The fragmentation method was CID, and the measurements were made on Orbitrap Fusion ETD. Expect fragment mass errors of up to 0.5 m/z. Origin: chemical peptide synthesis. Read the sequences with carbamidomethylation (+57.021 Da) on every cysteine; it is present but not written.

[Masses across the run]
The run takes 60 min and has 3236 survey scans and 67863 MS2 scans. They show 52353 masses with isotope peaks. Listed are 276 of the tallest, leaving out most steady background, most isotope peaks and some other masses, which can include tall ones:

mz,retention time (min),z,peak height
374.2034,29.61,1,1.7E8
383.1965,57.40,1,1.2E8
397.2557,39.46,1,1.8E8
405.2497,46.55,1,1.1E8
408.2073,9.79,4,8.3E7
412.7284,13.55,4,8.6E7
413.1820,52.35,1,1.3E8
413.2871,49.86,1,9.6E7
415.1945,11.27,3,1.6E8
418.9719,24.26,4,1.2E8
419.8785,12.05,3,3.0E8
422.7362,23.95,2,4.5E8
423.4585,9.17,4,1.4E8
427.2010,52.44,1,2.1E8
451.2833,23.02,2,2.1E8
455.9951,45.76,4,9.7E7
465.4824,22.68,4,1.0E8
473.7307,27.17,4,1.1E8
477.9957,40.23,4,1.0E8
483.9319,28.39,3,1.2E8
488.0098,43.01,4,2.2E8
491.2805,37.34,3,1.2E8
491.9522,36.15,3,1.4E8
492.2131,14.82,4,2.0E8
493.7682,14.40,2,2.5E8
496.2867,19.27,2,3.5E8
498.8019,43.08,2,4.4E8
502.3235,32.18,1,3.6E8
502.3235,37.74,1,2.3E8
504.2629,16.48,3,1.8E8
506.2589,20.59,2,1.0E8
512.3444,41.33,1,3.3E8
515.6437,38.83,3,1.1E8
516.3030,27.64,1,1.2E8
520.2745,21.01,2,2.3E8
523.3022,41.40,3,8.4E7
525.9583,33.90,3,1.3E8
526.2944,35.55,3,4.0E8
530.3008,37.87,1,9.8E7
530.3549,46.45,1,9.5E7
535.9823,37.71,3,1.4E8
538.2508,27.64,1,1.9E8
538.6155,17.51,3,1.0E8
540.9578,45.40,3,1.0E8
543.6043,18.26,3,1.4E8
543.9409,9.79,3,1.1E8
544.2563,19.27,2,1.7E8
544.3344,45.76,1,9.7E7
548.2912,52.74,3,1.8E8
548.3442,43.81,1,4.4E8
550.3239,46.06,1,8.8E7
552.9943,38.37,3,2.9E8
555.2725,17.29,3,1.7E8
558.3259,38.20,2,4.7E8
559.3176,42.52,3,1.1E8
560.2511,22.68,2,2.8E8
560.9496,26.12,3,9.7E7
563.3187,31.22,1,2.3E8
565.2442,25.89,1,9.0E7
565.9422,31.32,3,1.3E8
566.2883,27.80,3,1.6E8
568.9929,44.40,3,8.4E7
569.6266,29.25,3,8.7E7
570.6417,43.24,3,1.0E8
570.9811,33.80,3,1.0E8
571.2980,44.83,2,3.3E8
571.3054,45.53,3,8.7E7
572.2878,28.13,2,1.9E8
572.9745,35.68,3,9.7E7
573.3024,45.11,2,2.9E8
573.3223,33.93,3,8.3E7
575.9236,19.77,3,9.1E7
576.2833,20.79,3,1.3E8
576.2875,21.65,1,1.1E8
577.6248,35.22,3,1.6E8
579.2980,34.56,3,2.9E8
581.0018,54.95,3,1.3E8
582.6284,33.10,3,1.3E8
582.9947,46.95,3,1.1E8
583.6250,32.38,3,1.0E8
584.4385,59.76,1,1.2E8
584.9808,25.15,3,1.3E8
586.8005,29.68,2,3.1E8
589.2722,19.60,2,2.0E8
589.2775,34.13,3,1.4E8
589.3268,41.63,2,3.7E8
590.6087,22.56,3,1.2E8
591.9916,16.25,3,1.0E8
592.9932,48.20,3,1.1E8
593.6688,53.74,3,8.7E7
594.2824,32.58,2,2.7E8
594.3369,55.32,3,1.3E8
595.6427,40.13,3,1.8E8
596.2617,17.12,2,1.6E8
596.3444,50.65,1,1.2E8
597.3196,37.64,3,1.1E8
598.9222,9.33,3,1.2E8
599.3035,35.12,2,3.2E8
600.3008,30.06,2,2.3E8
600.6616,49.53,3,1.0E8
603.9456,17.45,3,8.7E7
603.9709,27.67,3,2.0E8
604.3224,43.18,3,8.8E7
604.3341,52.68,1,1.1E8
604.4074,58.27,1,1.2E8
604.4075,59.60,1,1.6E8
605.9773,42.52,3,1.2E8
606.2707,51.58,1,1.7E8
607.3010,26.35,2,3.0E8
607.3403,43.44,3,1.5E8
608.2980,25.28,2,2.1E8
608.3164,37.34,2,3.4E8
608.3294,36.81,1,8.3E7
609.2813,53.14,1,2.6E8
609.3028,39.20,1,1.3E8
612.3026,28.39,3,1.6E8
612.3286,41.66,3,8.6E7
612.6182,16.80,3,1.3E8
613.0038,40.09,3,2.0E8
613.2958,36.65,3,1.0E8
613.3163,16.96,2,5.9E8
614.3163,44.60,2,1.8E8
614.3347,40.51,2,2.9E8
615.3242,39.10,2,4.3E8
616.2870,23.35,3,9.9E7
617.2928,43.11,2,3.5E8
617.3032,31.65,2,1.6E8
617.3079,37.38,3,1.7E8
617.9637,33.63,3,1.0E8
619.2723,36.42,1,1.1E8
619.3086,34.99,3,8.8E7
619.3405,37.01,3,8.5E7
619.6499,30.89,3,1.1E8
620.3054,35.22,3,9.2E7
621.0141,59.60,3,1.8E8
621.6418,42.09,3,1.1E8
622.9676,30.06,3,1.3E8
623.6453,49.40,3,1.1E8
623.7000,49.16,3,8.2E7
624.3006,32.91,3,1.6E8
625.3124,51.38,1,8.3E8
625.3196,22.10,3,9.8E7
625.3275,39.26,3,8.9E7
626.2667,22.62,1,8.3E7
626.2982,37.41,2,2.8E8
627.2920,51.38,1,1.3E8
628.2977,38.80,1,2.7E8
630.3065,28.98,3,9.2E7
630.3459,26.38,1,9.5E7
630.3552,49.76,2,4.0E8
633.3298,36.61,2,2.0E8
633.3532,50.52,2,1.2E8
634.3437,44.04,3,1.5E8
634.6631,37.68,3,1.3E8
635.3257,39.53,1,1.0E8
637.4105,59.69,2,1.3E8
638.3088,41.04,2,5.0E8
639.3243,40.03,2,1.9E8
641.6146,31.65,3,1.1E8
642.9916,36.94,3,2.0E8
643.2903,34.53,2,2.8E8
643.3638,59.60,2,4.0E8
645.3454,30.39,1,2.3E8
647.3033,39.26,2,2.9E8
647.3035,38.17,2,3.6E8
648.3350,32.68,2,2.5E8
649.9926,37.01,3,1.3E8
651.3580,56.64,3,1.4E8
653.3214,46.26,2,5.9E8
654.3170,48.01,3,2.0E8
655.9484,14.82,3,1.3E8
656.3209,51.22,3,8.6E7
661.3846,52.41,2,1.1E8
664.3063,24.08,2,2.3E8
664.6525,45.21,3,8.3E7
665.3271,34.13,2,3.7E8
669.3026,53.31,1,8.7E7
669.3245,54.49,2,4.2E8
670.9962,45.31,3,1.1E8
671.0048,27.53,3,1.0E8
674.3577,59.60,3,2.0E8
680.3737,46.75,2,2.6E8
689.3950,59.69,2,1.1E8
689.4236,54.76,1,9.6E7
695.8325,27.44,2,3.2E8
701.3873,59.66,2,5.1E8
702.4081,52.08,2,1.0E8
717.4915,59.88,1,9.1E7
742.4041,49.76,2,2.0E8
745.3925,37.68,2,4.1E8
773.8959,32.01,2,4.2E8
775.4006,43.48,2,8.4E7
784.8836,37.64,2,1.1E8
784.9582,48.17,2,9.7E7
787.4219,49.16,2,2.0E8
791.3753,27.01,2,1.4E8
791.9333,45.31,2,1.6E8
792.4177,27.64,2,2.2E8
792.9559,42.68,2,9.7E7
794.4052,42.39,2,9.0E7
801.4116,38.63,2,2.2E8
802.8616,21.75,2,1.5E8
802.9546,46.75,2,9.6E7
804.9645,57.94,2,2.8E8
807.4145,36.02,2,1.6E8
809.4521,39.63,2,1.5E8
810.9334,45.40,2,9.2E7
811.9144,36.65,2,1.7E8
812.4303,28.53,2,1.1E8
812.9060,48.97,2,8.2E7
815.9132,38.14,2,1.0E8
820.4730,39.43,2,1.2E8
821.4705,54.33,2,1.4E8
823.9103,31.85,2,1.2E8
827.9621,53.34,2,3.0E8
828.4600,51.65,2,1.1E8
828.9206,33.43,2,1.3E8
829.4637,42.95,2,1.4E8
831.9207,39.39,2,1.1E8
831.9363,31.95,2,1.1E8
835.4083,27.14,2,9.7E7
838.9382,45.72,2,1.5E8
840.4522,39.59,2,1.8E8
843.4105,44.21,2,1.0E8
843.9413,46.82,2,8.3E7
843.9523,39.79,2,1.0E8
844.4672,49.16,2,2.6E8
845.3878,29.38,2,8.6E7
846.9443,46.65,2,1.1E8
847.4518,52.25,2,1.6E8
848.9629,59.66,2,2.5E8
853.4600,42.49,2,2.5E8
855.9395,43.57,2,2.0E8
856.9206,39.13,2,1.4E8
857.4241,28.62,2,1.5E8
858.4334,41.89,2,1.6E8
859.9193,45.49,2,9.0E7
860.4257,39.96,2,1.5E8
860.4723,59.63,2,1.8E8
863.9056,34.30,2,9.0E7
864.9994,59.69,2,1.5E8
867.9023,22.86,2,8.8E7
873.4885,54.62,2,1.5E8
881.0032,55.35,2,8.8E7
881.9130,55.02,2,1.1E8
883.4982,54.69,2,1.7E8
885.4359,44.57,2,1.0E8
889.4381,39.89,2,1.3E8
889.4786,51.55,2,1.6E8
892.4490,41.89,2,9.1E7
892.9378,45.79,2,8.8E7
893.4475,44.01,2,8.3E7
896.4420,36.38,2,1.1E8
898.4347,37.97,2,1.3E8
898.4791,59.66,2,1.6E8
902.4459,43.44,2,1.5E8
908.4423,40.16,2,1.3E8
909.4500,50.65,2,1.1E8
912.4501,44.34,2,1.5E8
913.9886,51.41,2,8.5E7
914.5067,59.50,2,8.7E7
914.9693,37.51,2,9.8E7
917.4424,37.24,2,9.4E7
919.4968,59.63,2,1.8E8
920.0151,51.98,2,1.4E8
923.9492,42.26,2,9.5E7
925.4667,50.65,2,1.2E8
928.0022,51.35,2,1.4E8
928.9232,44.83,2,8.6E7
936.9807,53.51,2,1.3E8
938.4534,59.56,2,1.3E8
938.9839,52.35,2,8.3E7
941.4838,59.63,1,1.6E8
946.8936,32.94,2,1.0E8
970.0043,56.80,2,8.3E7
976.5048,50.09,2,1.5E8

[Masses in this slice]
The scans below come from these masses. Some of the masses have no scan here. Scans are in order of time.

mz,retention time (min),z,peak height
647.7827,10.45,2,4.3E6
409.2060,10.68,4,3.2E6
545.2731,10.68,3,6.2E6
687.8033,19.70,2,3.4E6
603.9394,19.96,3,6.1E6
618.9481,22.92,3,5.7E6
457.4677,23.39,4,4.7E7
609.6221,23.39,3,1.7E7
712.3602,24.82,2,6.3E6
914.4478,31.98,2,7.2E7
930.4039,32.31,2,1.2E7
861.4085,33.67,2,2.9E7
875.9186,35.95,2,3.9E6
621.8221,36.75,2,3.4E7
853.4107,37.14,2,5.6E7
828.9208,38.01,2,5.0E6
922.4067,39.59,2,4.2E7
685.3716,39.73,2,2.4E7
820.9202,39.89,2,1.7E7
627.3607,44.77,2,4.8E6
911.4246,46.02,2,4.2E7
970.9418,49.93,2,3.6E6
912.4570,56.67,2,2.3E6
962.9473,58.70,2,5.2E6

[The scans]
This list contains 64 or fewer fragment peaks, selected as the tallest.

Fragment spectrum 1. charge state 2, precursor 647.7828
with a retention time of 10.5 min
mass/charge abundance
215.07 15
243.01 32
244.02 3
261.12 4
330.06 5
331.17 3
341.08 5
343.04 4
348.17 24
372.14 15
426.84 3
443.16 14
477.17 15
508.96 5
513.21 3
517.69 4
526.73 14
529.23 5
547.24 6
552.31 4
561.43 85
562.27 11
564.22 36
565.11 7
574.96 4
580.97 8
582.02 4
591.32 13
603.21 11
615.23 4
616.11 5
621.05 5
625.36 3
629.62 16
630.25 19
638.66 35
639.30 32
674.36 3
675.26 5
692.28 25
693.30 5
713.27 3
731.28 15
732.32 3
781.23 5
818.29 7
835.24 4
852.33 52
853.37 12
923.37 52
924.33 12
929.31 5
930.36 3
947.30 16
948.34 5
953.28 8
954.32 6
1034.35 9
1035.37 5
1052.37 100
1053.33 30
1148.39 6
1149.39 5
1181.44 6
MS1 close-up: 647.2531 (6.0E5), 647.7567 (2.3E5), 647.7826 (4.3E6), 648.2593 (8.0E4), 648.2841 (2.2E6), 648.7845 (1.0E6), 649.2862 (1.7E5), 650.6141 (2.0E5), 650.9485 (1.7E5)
Best hit: IEEACQSESNK
How sure: 0.99
Assignments: 261.12 = y2 | 348.17 = y3 | 477.17 = y4 | 564.22 = y5 | 692.28 = y6 | 852.33 = y7 | 426.84 = y7 2+ | 923.37 = y8 | 1052.37 = y9 | 526.73 = y9 2+ | 1181.44 = y10 | 591.32 = y10 2+ | 243.01 = b2 | 372.14 = b3 | 443.16 = b4 | 603.21 = b5 | 731.28 = b6 | 818.29 = b7 | 947.30 = b8 | 1034.35 = b9 | 1148.39 = b10 | 330.06 = y3-H2O | 547.24 = y5-NH3 | 674.36 = y6-H2O | 675.26 = y6-NH3 | 835.24 = y7-NH3 | 713.27 = b6-H2O | 929.31 = b8-H2O | 215.07 = a2 | 638.66 = p-H2O 2+ | 565.11 = y5 iso1 | 693.30 = y6 iso1 | 732.32 = b6 iso1 | 853.37 = y7 iso1 | 924.33 = y8 iso1 | 948.34 = b8 iso1 | 1053.33 = y9 iso1 | 1149.39 = b10 iso1

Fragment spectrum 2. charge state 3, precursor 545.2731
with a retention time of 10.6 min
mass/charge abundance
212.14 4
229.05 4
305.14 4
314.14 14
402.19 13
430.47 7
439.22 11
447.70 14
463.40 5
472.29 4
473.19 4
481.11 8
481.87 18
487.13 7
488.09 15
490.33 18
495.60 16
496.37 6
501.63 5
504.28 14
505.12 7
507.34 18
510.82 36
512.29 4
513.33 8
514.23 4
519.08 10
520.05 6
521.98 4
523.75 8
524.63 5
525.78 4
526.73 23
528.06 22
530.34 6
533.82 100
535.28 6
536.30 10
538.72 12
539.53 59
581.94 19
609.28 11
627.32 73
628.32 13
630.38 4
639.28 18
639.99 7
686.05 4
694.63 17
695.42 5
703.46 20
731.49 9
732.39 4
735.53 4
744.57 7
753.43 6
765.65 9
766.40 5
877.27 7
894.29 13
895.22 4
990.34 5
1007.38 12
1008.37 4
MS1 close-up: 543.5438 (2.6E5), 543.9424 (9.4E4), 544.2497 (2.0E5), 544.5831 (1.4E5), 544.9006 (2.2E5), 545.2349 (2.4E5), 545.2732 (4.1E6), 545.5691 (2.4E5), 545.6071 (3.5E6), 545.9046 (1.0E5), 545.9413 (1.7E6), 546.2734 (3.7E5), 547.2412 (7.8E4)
Best hit: NNQDHNGNIPKPASK
How sure: 0.99
Assignments: 305.14 = y3 | 402.19 = y4 | 530.34 = y5 | 627.32 = y6 | 314.14 = y6 2+ | 581.94 = y11 2+ | 639.28 = y12 2+ | 703.46 = y13 2+ | 507.34 = y14 3+ | 229.05 = b2 | 894.29 = b8 | 1007.38 = b9 | 512.29 = y5-H2O | 877.27 = b8-NH3 | 990.34 = b9-NH3 | 504.28 = b9 2+ or y10-H2O 2+ | 513.33 = y10 2+ or y5-NH3 | 609.28 = b5 or y6-H2O | 539.53 = p-H2O 3+ | 628.32 = y6 iso1 | 895.22 = b8 iso1 | 1008.37 = b9 iso1

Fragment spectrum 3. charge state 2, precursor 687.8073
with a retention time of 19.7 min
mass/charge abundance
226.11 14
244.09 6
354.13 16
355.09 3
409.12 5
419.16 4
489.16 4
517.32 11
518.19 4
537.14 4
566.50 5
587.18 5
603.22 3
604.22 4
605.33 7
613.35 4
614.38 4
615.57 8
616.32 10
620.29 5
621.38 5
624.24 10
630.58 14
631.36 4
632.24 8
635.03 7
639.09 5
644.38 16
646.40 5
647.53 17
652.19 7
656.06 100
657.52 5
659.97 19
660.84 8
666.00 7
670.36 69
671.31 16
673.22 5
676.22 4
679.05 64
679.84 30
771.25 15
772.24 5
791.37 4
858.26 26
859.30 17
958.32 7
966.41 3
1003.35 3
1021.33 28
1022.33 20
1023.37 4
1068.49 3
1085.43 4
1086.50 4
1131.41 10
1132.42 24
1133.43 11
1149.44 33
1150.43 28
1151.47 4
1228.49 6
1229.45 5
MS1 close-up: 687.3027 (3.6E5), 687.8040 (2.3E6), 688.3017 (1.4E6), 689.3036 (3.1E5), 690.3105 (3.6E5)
Best hit: PQQYSSFQM(ox)DK
How sure: 0.90
Assignments: 409.12 = y3 | 537.14 = y4 | 771.25 = y6 | 858.26 = y7 | 1021.33 = y8 | 1149.44 = y9 | 226.11 = b2 | 354.13 = b3 | 517.32 = b4 | 604.22 = b5 | 966.41 = b8 | 1228.49 = b10 | 244.09 = y2-H2O | 1003.35 = y8-H2O | 1131.41 = y9-H2O | 1132.42 = y9-NH3 | 587.18 = b5-NH3 | 673.22 = b6-H2O | 489.16 = a4 | 1085.43 = a9 | 679.05 = p-H2O 2+ | 355.09 = b3 iso1 | 518.19 = b4 iso1 | 772.24 = y6 iso1 | 859.30 = y7 iso1 | 1022.33 = y8 iso1 | 1133.43 = y9-NH3 iso1 | 1150.43 = y9 iso1 | 1229.45 = b10 iso1

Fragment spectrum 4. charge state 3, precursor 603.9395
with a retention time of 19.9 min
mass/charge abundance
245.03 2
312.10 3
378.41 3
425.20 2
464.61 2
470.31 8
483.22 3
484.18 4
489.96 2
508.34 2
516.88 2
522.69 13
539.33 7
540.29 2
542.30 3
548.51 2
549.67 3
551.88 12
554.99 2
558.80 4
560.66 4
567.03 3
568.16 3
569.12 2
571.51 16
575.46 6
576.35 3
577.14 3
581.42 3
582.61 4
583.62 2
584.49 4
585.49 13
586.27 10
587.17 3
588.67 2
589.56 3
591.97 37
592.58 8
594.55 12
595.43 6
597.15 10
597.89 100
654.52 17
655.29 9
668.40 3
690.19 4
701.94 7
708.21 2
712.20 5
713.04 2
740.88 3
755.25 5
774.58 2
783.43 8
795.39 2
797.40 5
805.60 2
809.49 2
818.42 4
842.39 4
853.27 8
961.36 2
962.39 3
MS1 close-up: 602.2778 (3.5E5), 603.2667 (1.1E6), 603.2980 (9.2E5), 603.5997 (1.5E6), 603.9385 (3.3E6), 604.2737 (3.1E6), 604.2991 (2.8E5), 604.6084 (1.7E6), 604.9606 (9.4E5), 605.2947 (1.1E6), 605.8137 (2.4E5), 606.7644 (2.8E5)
Best hit: EDYGKDYPSSENLHR
How sure: 0.99
Assignments: 312.10 = y2 | 425.20 = y3 | 539.33 = y4 | 668.40 = y5 | 755.25 = y6 | 842.39 = y7 | 470.31 = y8 2+ | 551.88 = y9 2+ | 701.94 = y12 2+ | 783.43 = y13 2+ | 522.69 = y13 3+ | 245.03 = b2 | 708.21 = b6 | 571.51 = b10 2+ | 818.42 = b14 2+ | 597.89 = p-H2O 3+ | 540.29 = y4 iso1

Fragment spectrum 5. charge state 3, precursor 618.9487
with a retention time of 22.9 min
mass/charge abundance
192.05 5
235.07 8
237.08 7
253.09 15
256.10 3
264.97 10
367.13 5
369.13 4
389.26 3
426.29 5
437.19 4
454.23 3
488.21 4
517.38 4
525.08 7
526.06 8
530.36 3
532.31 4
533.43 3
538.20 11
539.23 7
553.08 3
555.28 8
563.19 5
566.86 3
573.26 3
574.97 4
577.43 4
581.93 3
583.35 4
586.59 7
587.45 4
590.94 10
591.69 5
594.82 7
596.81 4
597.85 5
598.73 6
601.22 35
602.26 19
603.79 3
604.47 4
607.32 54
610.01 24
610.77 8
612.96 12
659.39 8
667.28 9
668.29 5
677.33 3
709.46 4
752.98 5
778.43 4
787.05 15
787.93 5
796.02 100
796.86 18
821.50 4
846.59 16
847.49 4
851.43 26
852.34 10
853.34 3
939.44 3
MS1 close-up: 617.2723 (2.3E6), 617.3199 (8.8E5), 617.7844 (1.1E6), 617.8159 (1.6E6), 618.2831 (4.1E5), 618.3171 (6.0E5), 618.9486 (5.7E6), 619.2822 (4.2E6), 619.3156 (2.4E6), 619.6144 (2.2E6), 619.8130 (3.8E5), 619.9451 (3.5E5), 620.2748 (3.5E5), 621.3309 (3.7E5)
Best hit: YTSSTHYYGQETYVR
How sure: 0.99
Assignments: 437.19 = y3 | 538.20 = y4 | 667.28 = y5 | 796.02 = y13 2+ | 846.59 = y14 2+ | 264.97 = b2 | 677.33 = b6 | 594.82 = b10 2+ | 787.05 = y13-H2O 2+ | 237.08 = a2 | 612.96 = p-H2O 3+ | 668.29 = y5 iso1

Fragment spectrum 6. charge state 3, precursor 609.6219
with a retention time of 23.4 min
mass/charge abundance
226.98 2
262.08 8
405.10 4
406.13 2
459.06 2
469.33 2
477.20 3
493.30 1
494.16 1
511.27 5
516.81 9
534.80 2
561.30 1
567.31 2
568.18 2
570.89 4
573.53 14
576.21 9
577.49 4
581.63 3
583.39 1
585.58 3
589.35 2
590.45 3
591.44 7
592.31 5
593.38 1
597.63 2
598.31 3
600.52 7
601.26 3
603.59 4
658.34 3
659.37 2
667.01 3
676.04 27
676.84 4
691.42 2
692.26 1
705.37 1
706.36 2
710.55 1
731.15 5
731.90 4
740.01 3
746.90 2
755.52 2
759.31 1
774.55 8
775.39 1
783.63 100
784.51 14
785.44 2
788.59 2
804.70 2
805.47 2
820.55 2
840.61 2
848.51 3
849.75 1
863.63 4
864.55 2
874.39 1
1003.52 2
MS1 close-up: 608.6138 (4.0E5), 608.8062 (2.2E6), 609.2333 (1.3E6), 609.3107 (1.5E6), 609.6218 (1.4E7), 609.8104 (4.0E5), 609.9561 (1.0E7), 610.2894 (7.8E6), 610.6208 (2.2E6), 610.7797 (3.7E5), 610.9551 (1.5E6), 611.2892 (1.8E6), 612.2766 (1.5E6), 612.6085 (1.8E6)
Best hit: TCSQPLHEDTFGGHLK
How sure: 0.99
Assignments: 511.27 = y5 | 658.34 = y6 | 570.89 = y10 2+ | 676.04 = y12 2+ | 740.01 = y13 2+ | 783.63 = y14 2+ | 863.63 = y15 2+ | 262.08 = b2 | 774.55 = y14-H2O 2+ | 516.81 = y14-H2O 3+ | 576.21 = y15 3+ or b10-H2O 2+

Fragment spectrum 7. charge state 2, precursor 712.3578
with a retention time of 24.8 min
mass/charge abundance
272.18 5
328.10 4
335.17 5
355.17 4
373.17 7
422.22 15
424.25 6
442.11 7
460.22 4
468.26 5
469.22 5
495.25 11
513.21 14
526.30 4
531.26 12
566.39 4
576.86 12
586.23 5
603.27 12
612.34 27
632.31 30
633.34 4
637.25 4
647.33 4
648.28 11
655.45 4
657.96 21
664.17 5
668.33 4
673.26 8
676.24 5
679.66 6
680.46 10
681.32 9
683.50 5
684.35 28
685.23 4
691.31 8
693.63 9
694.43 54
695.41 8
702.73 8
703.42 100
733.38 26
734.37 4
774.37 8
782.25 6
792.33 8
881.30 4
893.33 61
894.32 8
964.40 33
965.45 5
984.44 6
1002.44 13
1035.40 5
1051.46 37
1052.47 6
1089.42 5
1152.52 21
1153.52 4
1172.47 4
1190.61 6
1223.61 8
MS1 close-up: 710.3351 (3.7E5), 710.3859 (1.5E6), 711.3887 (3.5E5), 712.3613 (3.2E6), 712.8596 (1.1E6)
Best hit: SLATSACTPISTSK
How sure: 0.99
Assignments: 335.17 = y3 | 422.22 = y4 | 632.31 = y6 | 733.38 = y7 | 893.33 = y8 | 964.40 = y9 | 1051.46 = y10 | 526.30 = y10 2+ | 1152.52 = y11 | 576.86 = y11 2+ | 1223.61 = y12 | 612.34 = y12 2+ | 272.18 = b3 | 373.17 = b4 | 460.22 = b5 | 531.26 = b6 | 691.31 = b7 | 792.33 = b8 | 1002.44 = b10 | 1089.42 = b11 | 1190.61 = b12 | 603.27 = y12-H2O 2+ | 355.17 = b4-H2O | 442.11 = b5-H2O | 513.21 = b6-H2O | 673.26 = b7-H2O | 774.37 = b8-H2O | 984.44 = b10-H2O | 1172.47 = b12-H2O | 703.42 = p-H2O 2+ | 633.34 = y6 iso1 | 734.37 = y7 iso1 | 894.32 = y8 iso1 | 965.45 = y9 iso1 | 1052.47 = y10 iso1 | 1153.52 = y11 iso1

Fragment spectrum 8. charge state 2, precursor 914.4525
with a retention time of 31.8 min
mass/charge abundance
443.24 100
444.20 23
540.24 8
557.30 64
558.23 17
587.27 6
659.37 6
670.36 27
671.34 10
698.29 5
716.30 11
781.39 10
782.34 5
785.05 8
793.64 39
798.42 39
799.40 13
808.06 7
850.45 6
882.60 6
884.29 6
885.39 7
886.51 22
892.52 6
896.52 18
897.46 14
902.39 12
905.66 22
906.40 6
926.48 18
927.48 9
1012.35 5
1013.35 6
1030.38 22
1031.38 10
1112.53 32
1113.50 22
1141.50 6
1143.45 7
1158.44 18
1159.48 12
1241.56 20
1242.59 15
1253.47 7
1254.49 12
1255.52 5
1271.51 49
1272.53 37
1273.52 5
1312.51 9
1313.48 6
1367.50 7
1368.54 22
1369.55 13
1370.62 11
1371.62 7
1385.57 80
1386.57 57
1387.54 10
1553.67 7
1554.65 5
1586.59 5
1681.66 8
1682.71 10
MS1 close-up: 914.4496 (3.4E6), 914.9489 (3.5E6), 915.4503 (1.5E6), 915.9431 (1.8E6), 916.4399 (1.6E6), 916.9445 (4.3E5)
Best hit: IESQEEWQQLNPAQK
How sure: 0.90
Assignments: 443.24 = y4 | 557.30 = y5 | 670.36 = y6 | 798.42 = y7 | 926.48 = y8 | 1112.53 = y9 | 1241.56 = y10 | 1370.62 = y11 | 793.64 = y13 2+ | 587.27 = b5 | 716.30 = b6 | 902.39 = b7 | 1030.38 = b8 | 1158.44 = b9 | 1271.51 = b10 | 1385.57 = b11 | 1553.67 = b13 | 1681.66 = b14 | 540.24 = y5-NH3 | 781.39 = y7-NH3 | 698.29 = b6-H2O | 884.29 = b7-H2O | 885.39 = b7-NH3 | 1012.35 = b8-H2O | 1013.35 = b8-NH3 | 1141.50 = b9-NH3 | 1253.47 = b10-H2O | 1254.49 = b10-NH3 | 1367.50 = b11-H2O | 1368.54 = b11-NH3 | 905.66 = p-H2O 2+ | 444.20 = y4 iso1 | 558.23 = y5 iso1 | 671.34 = y6 iso1 | 782.34 = y7-NH3 iso1 | 799.40 = y7 iso1 | 927.48 = y8 iso1 | 1031.38 = b8 iso1 | 1113.50 = y9 iso1 | 1159.48 = b9 iso1 | 1242.59 = y10 iso1 | 1255.52 = b10-NH3 iso1 | 1272.53 = b10 iso1 | 1369.55 = b11-NH3 iso1 | 1371.62 = y11 iso1 | 1386.57 = b11 iso1 | 1554.65 = b13 iso1 | 1682.71 = b14 iso1

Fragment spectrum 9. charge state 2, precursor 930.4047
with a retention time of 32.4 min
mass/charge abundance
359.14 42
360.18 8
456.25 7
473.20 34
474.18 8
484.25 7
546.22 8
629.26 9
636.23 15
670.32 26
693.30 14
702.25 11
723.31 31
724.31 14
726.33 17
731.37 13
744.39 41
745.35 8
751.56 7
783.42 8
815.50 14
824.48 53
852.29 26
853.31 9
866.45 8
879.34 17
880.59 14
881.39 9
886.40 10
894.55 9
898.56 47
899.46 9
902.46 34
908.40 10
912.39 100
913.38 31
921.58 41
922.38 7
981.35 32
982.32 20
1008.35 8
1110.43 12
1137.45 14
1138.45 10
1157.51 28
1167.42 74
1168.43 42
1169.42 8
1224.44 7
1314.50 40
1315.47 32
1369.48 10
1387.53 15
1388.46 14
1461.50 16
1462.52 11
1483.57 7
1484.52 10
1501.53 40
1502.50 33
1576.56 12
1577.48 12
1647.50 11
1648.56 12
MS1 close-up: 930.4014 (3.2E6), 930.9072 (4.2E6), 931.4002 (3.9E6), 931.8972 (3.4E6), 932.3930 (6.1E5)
Best hit: VLADM(ox)FGEEESYNPDK
How sure: 0.99
Assignments: 359.14 = y3 | 473.20 = y4 | 636.23 = y5 | 723.31 = y6 | 852.29 = y7 | 981.35 = y8 | 1110.43 = y9 | 1167.42 = y10 | 1314.50 = y11 | 1461.50 = y12 | 731.37 = y12 2+ | 1576.56 = y13 | 1647.50 = y14 | 824.48 = y14 2+ | 546.22 = b5 | 693.30 = b6 | 879.34 = b8 | 1008.35 = b9 | 1137.45 = b10 | 1224.44 = b11 | 1387.53 = b12 | 1501.53 = b13 | 456.25 = y4-NH3 | 815.50 = y14-H2O 2+ | 1369.48 = b12-H2O | 1483.57 = b13-H2O | 1484.52 = b13-NH3 | 921.58 = p-H2O 2+ | 360.18 = y3 iso1 | 474.18 = y4 iso1 | 724.31 = y6 iso1 | 853.31 = y7 iso1 | 982.32 = y8 iso1 | 1138.45 = b10 iso1 | 1168.43 = y10 iso1 | 1315.47 = y11 iso1 | 1388.46 = b12 iso1 | 1462.52 = y12 iso1 | 1502.50 = b13 iso1 | 1577.48 = y13 iso1 | 1648.56 = y14 iso1

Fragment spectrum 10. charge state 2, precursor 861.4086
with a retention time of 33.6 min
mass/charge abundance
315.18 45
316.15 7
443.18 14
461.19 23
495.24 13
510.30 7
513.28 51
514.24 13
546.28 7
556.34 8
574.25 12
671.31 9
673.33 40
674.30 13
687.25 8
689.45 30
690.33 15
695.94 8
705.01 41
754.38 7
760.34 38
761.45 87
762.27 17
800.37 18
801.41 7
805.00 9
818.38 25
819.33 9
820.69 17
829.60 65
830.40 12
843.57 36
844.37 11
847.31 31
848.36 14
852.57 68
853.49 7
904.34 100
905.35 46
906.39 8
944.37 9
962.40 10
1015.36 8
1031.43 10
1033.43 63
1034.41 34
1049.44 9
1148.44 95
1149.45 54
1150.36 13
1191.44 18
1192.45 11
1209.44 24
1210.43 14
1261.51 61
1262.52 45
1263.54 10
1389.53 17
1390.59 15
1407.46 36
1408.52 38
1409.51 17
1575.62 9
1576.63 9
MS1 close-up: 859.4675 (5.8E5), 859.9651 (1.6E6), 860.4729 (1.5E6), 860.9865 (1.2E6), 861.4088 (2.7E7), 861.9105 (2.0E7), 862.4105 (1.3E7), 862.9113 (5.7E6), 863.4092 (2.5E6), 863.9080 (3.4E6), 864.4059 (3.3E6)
Best hit: LSLM(ox)LDEGSSCPTPAK
How sure: 0.99
Assignments: 315.18 = y3 | 513.28 = y5 | 673.33 = y6 | 760.34 = y7 | 847.31 = y8 | 904.34 = y9 | 1033.43 = y10 | 1148.44 = y11 | 1261.51 = y12 | 1408.52 = y13 | 705.01 = y13 2+ | 761.45 = y14 2+ | 805.00 = y15 2+ | 461.19 = b4 | 574.25 = b5 | 689.45 = b6 | 818.38 = b7 | 962.40 = b9 | 1049.44 = b10 | 1209.44 = b11 | 1407.46 = b13 | 1575.62 = b15 | 495.24 = y5-H2O | 1015.36 = y10-H2O | 695.94 = y13-H2O 2+ | 443.18 = b4-H2O | 556.34 = b5-H2O | 671.31 = b6-H2O | 800.37 = b7-H2O | 944.37 = b9-H2O | 1031.43 = b10-H2O | 1191.44 = b11-H2O | 1389.53 = b13-H2O | 546.28 = a5 | 852.57 = p-H2O 2+ | 514.24 = y5 iso1 | 674.30 = y6 iso1 | 690.33 = b6 iso1 | 801.41 = b7-H2O iso1 | 819.33 = b7 iso1 | 848.36 = y8 iso1 | 905.35 = y9 iso1 | 1034.41 = y10 iso1 | 1149.45 = y11 iso1 | 1192.45 = b11-H2O iso1 | 1210.43 = b11 iso1 | 1262.52 = y12 iso1 | 1409.51 = y13 iso1 | 1576.63 = b15 iso1

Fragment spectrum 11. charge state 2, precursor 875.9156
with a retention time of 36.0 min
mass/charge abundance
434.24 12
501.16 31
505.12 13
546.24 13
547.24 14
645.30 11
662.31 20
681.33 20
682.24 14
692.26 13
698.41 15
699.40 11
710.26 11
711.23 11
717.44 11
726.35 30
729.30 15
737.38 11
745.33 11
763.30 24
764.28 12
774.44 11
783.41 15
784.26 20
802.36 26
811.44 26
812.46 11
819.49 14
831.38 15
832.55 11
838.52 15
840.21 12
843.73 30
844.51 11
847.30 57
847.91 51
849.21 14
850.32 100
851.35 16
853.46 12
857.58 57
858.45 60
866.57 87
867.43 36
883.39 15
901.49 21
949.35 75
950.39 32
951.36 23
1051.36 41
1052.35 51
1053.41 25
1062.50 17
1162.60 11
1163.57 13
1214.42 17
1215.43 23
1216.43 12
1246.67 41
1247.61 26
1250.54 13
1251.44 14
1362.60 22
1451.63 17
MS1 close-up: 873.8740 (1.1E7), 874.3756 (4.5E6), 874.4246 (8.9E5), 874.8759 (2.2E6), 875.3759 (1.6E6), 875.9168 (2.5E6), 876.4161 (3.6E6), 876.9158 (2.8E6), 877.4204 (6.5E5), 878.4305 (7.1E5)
Best hit: WICQTIVSTNQYTH
How sure: 0.99
Assignments: 662.31 = y5 | 763.30 = y6 | 850.32 = y7 | 949.35 = y8 | 1062.50 = y9 | 1163.57 = y10 | 1451.63 = y12 | 726.35 = y12 2+ | 802.36 = b6 | 901.49 = b7 | 745.33 = y6-H2O | 784.26 = b6-H2O | 883.39 = b7-H2O | 866.57 = p-H2O 2+ | 764.28 = y6 iso1 | 851.35 = y7 iso1 | 950.39 = y8 iso1

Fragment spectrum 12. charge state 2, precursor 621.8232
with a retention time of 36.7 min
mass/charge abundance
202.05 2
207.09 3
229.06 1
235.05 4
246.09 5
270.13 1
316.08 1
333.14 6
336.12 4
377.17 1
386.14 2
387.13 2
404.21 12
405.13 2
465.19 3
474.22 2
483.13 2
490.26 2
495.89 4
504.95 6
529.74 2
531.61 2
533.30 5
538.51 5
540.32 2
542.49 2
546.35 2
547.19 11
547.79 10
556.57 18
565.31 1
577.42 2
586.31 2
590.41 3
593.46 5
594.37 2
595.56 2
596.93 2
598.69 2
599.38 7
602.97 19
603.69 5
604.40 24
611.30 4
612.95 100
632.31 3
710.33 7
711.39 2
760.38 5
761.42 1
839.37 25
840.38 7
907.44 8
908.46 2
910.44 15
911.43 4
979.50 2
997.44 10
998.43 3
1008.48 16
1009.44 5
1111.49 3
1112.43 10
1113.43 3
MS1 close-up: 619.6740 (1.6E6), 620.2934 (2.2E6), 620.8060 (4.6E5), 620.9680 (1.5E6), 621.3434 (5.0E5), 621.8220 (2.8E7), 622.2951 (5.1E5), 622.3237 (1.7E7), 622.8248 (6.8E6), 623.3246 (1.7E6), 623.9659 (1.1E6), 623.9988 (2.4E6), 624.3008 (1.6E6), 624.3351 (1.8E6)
Best hit: AYTFKVEASNL
How sure: 0.99
Assignments: 246.09 = y2 | 333.14 = y3 | 404.21 = y4 | 533.30 = y5 | 632.31 = y6 | 760.38 = y7 | 907.44 = y8 | 1008.48 = y9 | 504.95 = y9 2+ | 235.05 = b2 | 336.12 = b3 | 483.13 = b4 | 611.30 = b5 | 710.33 = b6 | 839.37 = b7 | 910.44 = b8 | 997.44 = b9 | 1111.49 = b10 | 556.57 = b10 2+ | 386.14 = y4-H2O | 465.19 = b4-H2O | 547.19 = b10-H2O 2+ | 207.09 = a2 | 612.95 = p-H2O 2+ | 405.13 = y4 iso1 | 711.39 = b6 iso1 | 761.42 = y7 iso1 | 840.38 = b7 iso1 | 908.46 = y8 iso1 | 911.43 = b8 iso1 | 998.43 = b9 iso1 | 1009.44 = y9 iso1

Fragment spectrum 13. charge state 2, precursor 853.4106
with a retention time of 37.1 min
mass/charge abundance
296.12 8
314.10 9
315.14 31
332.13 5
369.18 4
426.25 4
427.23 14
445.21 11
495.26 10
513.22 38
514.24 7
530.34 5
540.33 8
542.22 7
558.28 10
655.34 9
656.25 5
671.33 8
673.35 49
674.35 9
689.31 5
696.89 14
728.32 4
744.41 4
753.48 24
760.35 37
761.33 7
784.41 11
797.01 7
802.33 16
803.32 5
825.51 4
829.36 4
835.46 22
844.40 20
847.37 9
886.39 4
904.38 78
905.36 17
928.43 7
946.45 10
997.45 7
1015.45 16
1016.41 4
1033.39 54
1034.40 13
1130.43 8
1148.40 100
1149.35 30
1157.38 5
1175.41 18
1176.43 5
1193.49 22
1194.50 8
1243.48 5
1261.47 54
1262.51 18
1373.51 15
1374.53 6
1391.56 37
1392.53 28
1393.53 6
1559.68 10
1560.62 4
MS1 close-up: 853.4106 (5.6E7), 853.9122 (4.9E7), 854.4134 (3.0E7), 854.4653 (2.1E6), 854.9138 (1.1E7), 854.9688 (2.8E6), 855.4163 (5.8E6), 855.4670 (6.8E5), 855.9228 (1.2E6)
Relative to scan 10, the neutral mass is about 16.00 Da lighter. The peaks in common include scan 10's y3, y5, y7, y8, y9, y10, y11 and y12. Shifted by that mass: that scan's b4 to 445.21, b5 to 558.28, b7 to 802.33, b9 to 946.45, b11 to 1193.49.
Best hit: LSLMLDEGSSCPTPAK
How sure: 0.99
Assignments: 315.14 = y3 | 513.22 = y5 | 760.35 = y7 | 847.37 = y8 | 904.38 = y9 | 1033.39 = y10 | 1148.40 = y11 | 1261.47 = y12 | 1392.53 = y13 | 696.89 = y13 2+ | 753.48 = y14 2+ | 797.01 = y15 2+ | 314.10 = b3 | 445.21 = b4 | 558.28 = b5 | 802.33 = b7 | 946.45 = b9 | 1193.49 = b11 | 1391.56 = b13 | 1559.68 = b15 | 495.26 = y5-H2O | 829.36 = y8-H2O | 886.39 = y9-H2O | 1130.43 = y11-H2O | 1243.48 = y12-H2O | 744.41 = y14-H2O 2+ | 296.12 = b3-H2O | 427.23 = b4-H2O | 540.33 = b5-H2O | 655.34 = b6-H2O | 784.41 = b7-H2O | 928.43 = b9-H2O | 1015.45 = b10-H2O | 1175.41 = b11-H2O | 1373.51 = b13-H2O | 530.34 = a5 | 673.35 = y6 or b6 | 844.40 = p-H2O 2+ | 514.24 = y5 iso1 | 761.33 = y7 iso1 | 803.32 = b7 iso1 | 905.36 = y9 iso1 | 1034.40 = y10 iso1 | 1149.35 = y11 iso1 | 1194.50 = b11 iso1 | 1262.51 = y12 iso1 | 1393.53 = y13 iso1 | 1560.62 = b15 iso1

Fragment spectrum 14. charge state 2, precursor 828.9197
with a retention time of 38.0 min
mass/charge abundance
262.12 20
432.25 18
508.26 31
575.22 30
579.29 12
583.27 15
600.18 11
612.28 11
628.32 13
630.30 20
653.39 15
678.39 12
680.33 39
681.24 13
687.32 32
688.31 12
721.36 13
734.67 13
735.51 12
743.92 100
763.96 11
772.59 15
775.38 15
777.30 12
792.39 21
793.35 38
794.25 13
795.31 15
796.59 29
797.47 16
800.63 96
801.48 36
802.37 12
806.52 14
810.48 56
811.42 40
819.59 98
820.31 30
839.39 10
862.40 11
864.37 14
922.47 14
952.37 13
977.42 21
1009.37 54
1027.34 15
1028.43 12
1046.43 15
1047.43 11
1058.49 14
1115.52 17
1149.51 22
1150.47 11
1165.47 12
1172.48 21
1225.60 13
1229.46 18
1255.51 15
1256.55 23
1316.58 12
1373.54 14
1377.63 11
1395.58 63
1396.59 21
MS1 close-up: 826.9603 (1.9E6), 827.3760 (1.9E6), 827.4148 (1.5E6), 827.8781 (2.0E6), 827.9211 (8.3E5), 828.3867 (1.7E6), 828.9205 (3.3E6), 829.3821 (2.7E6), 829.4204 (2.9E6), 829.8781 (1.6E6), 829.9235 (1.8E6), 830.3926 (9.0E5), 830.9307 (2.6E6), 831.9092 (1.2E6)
Best hit: AVIGSGYSEITM(ox)AVSR
How sure: 0.99
Assignments: 262.12 = y2 | 432.25 = y4 | 579.29 = y5 | 680.33 = y6 | 793.35 = y7 | 922.47 = y8 | 1009.37 = y9 | 1172.48 = y10 | 1229.46 = y11 | 1316.58 = y12 | 1373.54 = y13 | 687.32 = y13 2+ | 743.92 = y14 2+ | 864.37 = b9 | 977.42 = b10 | 1225.60 = b12 | 1395.58 = b14 | 775.38 = y7-H2O | 630.30 = b7-H2O | 1377.63 = b14-H2O | 819.59 = p-H2O 2+ | 681.24 = y6 iso1 | 794.25 = y7 iso1 | 1396.59 = b14 iso1

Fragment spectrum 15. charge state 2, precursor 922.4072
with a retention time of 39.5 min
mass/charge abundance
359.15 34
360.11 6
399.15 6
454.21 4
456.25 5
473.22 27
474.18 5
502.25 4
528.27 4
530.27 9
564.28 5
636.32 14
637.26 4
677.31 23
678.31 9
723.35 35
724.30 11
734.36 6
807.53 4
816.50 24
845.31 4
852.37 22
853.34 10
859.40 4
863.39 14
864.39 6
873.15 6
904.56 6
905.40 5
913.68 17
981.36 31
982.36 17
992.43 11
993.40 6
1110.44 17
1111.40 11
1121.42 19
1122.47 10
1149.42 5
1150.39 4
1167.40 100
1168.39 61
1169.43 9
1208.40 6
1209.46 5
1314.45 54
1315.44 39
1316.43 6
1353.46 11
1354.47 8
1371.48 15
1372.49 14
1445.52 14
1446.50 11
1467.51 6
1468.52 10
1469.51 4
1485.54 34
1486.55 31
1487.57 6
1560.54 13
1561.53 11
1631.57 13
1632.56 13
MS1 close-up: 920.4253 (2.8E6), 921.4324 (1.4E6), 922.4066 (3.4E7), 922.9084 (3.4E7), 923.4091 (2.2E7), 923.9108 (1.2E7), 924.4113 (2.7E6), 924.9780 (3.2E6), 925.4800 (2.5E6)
Compared with scan 9, the neutral mass is about 16.00 Da lighter. Recurring here: that scan's y3, y4, y5, y7, y8, y9, y10 and y11. Moved by the same mass: scan 9's b5 to 530.27, b6 to 677.31, b8 to 863.39, b9 to 992.43, b10 to 1121.42.
Best hit: VLADMFGEEESYNPDK
How sure: 0.99
Assignments: 359.15 = y3 | 473.22 = y4 | 636.32 = y5 | 852.37 = y7 | 981.36 = y8 | 1110.44 = y9 | 1167.40 = y10 | 1314.45 = y11 | 1445.52 = y12 | 1560.54 = y13 | 1631.57 = y14 | 816.50 = y14 2+ | 399.15 = b4 | 530.27 = b5 | 677.31 = b6 | 734.36 = b7 | 863.39 = b8 | 992.43 = b9 | 1121.42 = b10 | 1208.40 = b11 | 1371.48 = b12 | 1485.54 = b13 | 456.25 = y4-NH3 | 1149.42 = y10-H2O | 845.31 = b8-H2O | 1353.46 = b12-H2O | 1467.51 = b13-H2O | 1468.52 = b13-NH3 | 502.25 = a5 | 723.35 = y6 or y12 2+ | 913.68 = p-H2O 2+ | 360.11 = y3 iso1 | 474.18 = y4 iso1 | 637.26 = y5 iso1 | 678.31 = b6 iso1 | 853.34 = y7 iso1 | 864.39 = b8 iso1 | 982.36 = y8 iso1 | 993.40 = b9 iso1 | 1111.40 = y9 iso1 | 1122.47 = b10 iso1 | 1168.39 = y10 iso1 | 1209.46 = b11 iso1 | 1315.44 = y11 iso1 | 1354.47 = b12-H2O iso1 | 1372.49 = b12 iso1 | 1446.50 = y12 iso1 | 1469.51 = b13-NH3 iso1 | 1486.55 = b13 iso1 | 1561.53 = y13 iso1 | 1632.56 = y14 iso1

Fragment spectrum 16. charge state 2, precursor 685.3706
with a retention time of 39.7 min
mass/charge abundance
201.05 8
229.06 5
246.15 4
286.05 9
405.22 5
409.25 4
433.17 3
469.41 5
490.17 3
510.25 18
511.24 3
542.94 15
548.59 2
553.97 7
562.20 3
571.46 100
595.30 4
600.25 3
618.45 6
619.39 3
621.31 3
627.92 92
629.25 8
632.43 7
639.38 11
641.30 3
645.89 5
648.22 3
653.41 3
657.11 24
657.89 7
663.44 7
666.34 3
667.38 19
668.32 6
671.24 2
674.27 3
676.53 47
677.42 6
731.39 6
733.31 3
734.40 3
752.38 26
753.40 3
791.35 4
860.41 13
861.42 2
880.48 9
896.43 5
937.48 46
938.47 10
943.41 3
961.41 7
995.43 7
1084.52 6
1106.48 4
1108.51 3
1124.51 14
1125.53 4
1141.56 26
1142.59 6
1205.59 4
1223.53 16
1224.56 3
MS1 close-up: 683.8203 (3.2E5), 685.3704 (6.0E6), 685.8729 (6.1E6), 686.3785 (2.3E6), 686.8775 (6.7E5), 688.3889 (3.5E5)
Best hit: DIGFGKLETYVK
How sure: 0.99
Assignments: 246.15 = y2 | 409.25 = y3 | 510.25 = y4 | 639.38 = y5 | 752.38 = y6 | 880.48 = y7 | 937.48 = y8 | 469.41 = y8 2+ | 1084.52 = y9 | 542.94 = y9 2+ | 1141.56 = y10 | 571.46 = y10 2+ | 627.92 = y11 2+ | 286.05 = b3 | 433.17 = b4 | 490.17 = b5 | 731.39 = b7 | 860.41 = b8 | 961.41 = b9 | 1124.51 = b10 | 1223.53 = b11 | 621.31 = y5-H2O | 734.40 = y6-H2O | 600.25 = b6-H2O | 943.41 = b9-H2O | 1106.48 = b10-H2O | 1205.59 = b11-H2O | 201.05 = a2 | 405.22 = a4 | 676.53 = p-H2O 2+ | 511.24 = y4 iso1 | 753.40 = y6 iso1 | 861.42 = b8 iso1 | 938.47 = y8 iso1 | 1125.53 = b10 iso1 | 1142.59 = y10 iso1 | 1224.56 = b11 iso1

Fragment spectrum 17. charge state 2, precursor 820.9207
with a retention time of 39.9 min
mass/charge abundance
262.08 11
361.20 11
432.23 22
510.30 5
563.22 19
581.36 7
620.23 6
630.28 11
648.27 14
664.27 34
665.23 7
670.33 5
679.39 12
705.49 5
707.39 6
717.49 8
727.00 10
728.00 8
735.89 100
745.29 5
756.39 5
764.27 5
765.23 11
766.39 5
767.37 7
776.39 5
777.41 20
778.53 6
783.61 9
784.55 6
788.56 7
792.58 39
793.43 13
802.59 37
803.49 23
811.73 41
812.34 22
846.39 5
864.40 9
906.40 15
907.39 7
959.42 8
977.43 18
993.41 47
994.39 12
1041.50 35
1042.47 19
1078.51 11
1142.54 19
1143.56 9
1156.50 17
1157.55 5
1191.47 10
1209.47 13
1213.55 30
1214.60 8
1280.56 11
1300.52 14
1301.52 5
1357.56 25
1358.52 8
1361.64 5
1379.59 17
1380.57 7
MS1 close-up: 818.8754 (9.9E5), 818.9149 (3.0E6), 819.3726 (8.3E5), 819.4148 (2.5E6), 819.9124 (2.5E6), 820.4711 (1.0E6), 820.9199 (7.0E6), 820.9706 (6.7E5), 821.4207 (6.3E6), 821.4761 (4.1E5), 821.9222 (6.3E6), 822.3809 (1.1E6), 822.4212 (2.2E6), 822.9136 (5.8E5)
Against scan 14, this peptide measures about 16.00 Da lighter. Shared peaks include that scan's b9, b10, y2 and y4. Shifted by that mass: that scan's b12 to 1209.47, b14 to 1379.59, y5 to 563.22, y6 to 664.27, y7 to 777.41.
Best hit: AVIGSGYSEITMAVSR
How sure: 0.99
Assignments: 262.08 = y2 | 361.20 = y3 | 432.23 = y4 | 563.22 = y5 | 664.27 = y6 | 777.41 = y7 | 906.40 = y8 | 993.41 = y9 | 1156.50 = y10 | 1213.55 = y11 | 1300.52 = y12 | 1357.56 = y13 | 679.39 = y13 2+ | 735.89 = y14 2+ | 648.27 = b7 | 864.40 = b9 | 977.43 = b10 | 1078.51 = b11 | 1209.47 = b12 | 1280.56 = b13 | 1379.59 = b14 | 670.33 = y13-H2O 2+ | 727.00 = y14-H2O 2+ | 776.39 = y15-H2O 2+ | 630.28 = b7-H2O | 846.39 = b9-H2O | 959.42 = b10-H2O | 1191.47 = b12-H2O | 1361.64 = b14-H2O | 620.23 = a7 | 707.39 = a8 | 811.73 = p-H2O 2+ | 665.23 = y6 iso1 | 778.53 = y7 iso1 | 907.39 = y8 iso1 | 994.39 = y9 iso1 | 1157.55 = y10 iso1 | 1214.60 = y11 iso1 | 1301.52 = y12 iso1 | 1358.52 = y13 iso1 | 1380.57 = b14 iso1

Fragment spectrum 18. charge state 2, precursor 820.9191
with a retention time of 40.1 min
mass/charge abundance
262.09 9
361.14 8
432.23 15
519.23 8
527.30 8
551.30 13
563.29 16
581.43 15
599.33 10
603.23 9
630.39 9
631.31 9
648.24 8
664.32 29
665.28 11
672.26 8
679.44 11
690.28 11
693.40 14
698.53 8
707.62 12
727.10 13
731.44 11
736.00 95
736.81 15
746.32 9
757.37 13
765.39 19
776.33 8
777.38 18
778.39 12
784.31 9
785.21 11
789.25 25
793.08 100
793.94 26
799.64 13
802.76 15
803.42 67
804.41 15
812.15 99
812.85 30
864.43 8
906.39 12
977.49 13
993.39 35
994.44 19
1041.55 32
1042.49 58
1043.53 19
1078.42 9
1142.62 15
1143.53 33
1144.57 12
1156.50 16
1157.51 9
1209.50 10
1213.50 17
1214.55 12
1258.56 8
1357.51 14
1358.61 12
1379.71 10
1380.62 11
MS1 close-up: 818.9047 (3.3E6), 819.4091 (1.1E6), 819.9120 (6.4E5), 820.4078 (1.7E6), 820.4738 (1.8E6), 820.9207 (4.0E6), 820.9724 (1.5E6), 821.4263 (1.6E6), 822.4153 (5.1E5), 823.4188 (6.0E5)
Same precursor as scan 17 and at about the same time. The peaks in common include that scan's y7, y8, y9, y10, y11, y13, y13 2+ and y14 2+.
Best hit: AVIGSGYSEITMAVSR
How sure: 0.99
Assignments: 262.09 = y2 | 361.14 = y3 | 432.23 = y4 | 563.29 = y5 | 664.32 = y6 | 777.38 = y7 | 906.39 = y8 | 993.39 = y9 | 1156.50 = y10 | 1213.50 = y11 | 1357.51 = y13 | 679.44 = y13 2+ | 736.00 = y14 2+ | 648.24 = b7 | 864.43 = b9 | 977.49 = b10 | 1078.42 = b11 | 1209.50 = b12 | 1379.71 = b14 | 776.33 = y15-H2O 2+ | 812.15 = p-H2O 2+ | 665.28 = y6 iso1 | 778.39 = y7 iso1 | 994.44 = y9 iso1 | 1157.51 = y10 iso1 | 1214.55 = y11 iso1 | 1358.61 = y13 iso1

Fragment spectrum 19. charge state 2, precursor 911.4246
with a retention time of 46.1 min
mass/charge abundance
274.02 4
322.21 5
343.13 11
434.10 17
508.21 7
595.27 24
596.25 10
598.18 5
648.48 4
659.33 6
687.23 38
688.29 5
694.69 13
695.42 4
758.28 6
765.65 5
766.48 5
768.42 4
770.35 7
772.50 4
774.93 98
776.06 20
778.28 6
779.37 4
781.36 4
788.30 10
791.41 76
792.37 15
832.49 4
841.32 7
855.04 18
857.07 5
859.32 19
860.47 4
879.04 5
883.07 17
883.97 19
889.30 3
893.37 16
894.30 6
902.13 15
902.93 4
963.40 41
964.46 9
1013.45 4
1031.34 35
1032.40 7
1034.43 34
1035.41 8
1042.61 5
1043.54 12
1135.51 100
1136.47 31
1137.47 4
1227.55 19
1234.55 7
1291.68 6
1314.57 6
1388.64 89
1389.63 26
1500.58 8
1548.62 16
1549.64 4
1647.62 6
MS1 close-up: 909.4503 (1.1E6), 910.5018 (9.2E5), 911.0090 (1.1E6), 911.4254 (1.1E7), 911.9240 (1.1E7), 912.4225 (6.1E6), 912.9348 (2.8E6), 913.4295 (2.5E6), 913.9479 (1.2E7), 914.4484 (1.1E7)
Best hit: LCCPGVTAGDPVSWFR
How sure: 0.99
Assignments: 322.21 = y2 | 508.21 = y3 | 595.27 = y4 | 791.41 = y6 | 963.40 = y8 | 1034.43 = y9 | 1135.51 = y10 | 1234.55 = y11 | 1291.68 = y12 | 1388.64 = y13 | 694.69 = y13 2+ | 1548.62 = y14 | 774.93 = y14 2+ | 855.04 = y15 2+ | 274.02 = b2 | 434.10 = b3 | 687.23 = b6 | 788.30 = b7 | 859.32 = b8 | 1031.34 = b10 | 1227.55 = b12 | 1314.57 = b13 | 1500.58 = b14 | 1647.62 = b15 | 889.30 = y7-NH3 | 770.35 = b7-H2O | 841.32 = b8-H2O | 1013.45 = b10-H2O | 659.33 = a6 | 902.13 = p-H2O 2+ | 596.25 = y4 iso1 | 688.29 = b6 iso1 | 792.37 = y6 iso1 | 860.47 = b8 iso1 | 964.46 = y8 iso1 | 1032.40 = b10 iso1 | 1035.41 = y9 iso1 | 1136.47 = y10 iso1 | 1389.63 = y13 iso1 | 1549.64 = y14 iso1

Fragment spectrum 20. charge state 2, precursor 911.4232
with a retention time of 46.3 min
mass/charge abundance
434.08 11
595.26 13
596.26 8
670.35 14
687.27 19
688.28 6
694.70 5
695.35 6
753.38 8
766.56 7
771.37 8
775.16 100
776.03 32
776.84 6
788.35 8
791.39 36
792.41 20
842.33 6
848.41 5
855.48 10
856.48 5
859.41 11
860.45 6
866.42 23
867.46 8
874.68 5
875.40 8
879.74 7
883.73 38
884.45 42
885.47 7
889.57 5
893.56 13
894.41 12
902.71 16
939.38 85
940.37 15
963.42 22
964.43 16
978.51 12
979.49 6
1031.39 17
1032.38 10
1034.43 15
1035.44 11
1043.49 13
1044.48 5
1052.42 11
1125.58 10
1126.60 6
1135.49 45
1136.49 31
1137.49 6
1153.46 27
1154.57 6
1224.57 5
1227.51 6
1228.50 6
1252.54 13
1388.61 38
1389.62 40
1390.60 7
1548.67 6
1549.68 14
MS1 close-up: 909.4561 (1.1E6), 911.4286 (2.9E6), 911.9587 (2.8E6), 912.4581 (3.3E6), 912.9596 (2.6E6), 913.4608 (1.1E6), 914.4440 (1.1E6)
The same precursor as scan 19 and at about the same time. Recurring here: scan 19's y4, y6, y8, y9, y10, y13, y14 and y14 2+.
Best hit: LCCPGVTAGDPVSWFR
How sure: 0.99
Assignments: 595.26 = y4 | 791.39 = y6 | 963.42 = y8 | 1034.43 = y9 | 1135.49 = y10 | 1388.61 = y13 | 1548.67 = y14 | 775.16 = y14 2+ | 434.08 = b3 | 687.27 = b6 | 788.35 = b7 | 859.41 = b8 | 1031.39 = b10 | 1227.51 = b12 | 842.33 = b8-NH3 | 902.71 = p-H2O 2+ | 688.28 = b6 iso1 | 792.41 = y6 iso1 | 860.45 = b8 iso1 | 964.43 = y8 iso1 | 1032.38 = b10 iso1 | 1035.44 = y9 iso1 | 1136.49 = y10 iso1 | 1228.50 = b12 iso1 | 1389.62 = y13 iso1

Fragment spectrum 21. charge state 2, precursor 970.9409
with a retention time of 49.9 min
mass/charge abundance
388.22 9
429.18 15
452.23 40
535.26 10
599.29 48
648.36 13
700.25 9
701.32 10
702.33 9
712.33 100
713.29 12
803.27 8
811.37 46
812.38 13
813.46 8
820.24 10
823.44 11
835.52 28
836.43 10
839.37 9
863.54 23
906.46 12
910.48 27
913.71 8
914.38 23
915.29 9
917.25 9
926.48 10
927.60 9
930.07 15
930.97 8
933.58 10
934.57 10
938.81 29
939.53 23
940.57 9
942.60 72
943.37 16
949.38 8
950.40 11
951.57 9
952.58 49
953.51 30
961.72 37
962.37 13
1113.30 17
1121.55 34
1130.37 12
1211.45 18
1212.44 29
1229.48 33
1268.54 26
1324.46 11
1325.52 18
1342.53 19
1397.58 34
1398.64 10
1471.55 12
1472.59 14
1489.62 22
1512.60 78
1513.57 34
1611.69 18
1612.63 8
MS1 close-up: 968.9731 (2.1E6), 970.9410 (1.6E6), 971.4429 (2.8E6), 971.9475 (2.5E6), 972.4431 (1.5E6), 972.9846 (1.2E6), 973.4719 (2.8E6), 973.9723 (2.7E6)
Best hit: NTNVDEM(ox)FYVLFSM(ox)AK
How sure: 0.99
Assignments: 452.23 = y4 | 599.29 = y5 | 712.33 = y6 | 811.37 = y7 | 1121.55 = y9 | 1268.54 = y10 | 1397.58 = y11 | 1512.60 = y12 | 1611.69 = y13 | 863.54 = y14 2+ | 429.18 = b4 | 820.24 = b7 | 1130.37 = b9 | 1229.48 = b10 | 1342.53 = b11 | 1489.62 = b12 | 803.27 = b7-NH3 | 949.38 = b8-H2O | 950.40 = b8-NH3 | 1113.30 = b9-NH3 | 1211.45 = b10-H2O | 1212.44 = b10-NH3 | 1324.46 = b11-H2O | 1325.52 = b11-NH3 | 1471.55 = b12-H2O | 1472.59 = b12-NH3 | 961.72 = p-H2O 2+ | 713.29 = y6 iso1 | 812.38 = y7 iso1 | 1398.64 = y11 iso1 | 1513.57 = y12 iso1 | 1612.63 = y13 iso1

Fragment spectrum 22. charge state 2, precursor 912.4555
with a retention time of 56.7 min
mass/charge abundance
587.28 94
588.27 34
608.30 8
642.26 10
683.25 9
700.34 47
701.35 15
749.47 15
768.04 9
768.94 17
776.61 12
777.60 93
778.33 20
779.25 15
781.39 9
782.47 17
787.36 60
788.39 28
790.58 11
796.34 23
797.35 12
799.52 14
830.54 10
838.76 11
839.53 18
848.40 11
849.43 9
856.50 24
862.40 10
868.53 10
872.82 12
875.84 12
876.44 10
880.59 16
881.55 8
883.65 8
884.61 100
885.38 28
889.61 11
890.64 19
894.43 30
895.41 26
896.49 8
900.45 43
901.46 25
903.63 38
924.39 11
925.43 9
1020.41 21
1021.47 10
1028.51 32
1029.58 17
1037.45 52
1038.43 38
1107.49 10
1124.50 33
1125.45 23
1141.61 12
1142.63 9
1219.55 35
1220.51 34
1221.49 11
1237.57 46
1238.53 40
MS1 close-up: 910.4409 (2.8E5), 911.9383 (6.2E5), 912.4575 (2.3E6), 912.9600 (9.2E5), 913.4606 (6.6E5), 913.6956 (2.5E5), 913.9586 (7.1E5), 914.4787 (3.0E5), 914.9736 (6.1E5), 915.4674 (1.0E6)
Best hit: YENEFLQLSLPTQLE
How sure: 0.90
Assignments: 587.28 = y5 | 700.34 = y6 | 787.36 = y7 | 900.45 = y8 | 1028.51 = y9 | 1141.61 = y10 | 683.25 = b5 | 796.34 = b6 | 924.39 = b7 | 1037.45 = b8 | 1124.50 = b9 | 1237.57 = b10 | 778.33 = b6-H2O | 1020.41 = b8-NH3 | 1107.49 = b9-NH3 | 1219.55 = b10-H2O | 903.63 = p-H2O 2+ | 588.27 = y5 iso1 | 701.35 = y6 iso1 | 788.39 = y7 iso1 | 797.35 = b6 iso1 | 901.46 = y8 iso1 | 1021.47 = b8-NH3 iso1 | 1029.58 = y9 iso1 | 1038.43 = b8 iso1 | 1125.45 = b9 iso1 | 1142.63 = y10 iso1 | 1220.51 = b10-H2O iso1 | 1238.53 = b10 iso1

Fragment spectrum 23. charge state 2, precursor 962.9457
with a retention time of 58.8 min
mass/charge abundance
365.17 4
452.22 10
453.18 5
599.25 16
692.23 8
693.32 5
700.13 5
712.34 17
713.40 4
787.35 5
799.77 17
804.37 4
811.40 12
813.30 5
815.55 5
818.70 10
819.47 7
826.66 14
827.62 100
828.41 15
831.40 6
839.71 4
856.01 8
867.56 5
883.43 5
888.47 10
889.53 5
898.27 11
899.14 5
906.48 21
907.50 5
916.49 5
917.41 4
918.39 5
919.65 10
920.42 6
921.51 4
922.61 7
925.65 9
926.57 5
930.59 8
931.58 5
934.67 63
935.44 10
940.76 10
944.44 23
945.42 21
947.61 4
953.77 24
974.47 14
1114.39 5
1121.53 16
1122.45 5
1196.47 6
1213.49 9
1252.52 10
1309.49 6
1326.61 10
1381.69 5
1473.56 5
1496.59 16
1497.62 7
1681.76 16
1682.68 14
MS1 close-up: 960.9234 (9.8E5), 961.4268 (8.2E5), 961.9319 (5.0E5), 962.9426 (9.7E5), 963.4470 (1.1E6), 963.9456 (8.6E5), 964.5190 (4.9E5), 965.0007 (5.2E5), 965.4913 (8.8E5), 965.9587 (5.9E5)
Relative to scan 21, this peptide measures about 15.99 Da lighter. Shared peaks include scan 21's y4, y5, y6, y7 and y9. Shifted by that mass: scan 21's b7 to 804.37, b9 to 1114.39, b10 to 1213.49, b11 to 1326.61, b12 to 1473.56.
Best hit: NTNVDEMFYVLFSM(ox)AK
How sure: 0.99
Assignments: 365.17 = y3 | 452.22 = y4 | 599.25 = y5 | 712.34 = y6 | 811.40 = y7 | 974.47 = y8 | 1121.53 = y9 | 1252.52 = y10 | 1381.69 = y11 | 1496.59 = y12 | 804.37 = b7 | 1114.39 = b9 | 1213.49 = b10 | 1326.61 = b11 | 1473.56 = b12 | 787.35 = b7-NH3 | 1196.47 = b10-NH3 | 1309.49 = b11-NH3 | 953.77 = p-H2O 2+ | 713.40 = y6 iso1 | 1122.45 = y9 iso1 | 1497.62 = y12 iso1

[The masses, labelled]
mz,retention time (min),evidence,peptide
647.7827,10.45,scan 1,IEEACQSESNK
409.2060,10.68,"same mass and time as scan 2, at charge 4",NNQDHNGNIPKPASK
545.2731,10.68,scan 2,NNQDHNGNIPKPASK
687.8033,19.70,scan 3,PQQYSSFQM(ox)DK
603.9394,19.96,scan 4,EDYGKDYPSSENLHR
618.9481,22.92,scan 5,YTSSTHYYGQETYVR
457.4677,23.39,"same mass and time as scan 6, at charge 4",TCSQPLHEDTFGGHLK
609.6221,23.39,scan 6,TCSQPLHEDTFGGHLK
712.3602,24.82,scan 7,SLATSACTPISTSK
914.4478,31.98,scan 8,IESQEEWQQLNPAQK
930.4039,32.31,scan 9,VLADM(ox)FGEEESYNPDK
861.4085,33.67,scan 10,LSLM(ox)LDEGSSCPTPAK
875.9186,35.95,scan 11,WICQTIVSTNQYTH
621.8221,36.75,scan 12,AYTFKVEASNL
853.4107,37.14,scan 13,LSLMLDEGSSCPTPAK
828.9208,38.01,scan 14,AVIGSGYSEITM(ox)AVSR
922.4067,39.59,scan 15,VLADMFGEEESYNPDK
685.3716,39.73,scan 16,DIGFGKLETYVK
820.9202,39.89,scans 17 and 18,AVIGSGYSEITMAVSR
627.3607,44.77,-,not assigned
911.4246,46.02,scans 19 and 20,LCCPGVTAGDPVSWFR
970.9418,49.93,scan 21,NTNVDEM(ox)FYVLFSM(ox)AK
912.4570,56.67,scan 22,YENEFLQLSLPTQLE
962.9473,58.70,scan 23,NTNVDEMFYVLFSM(ox)AK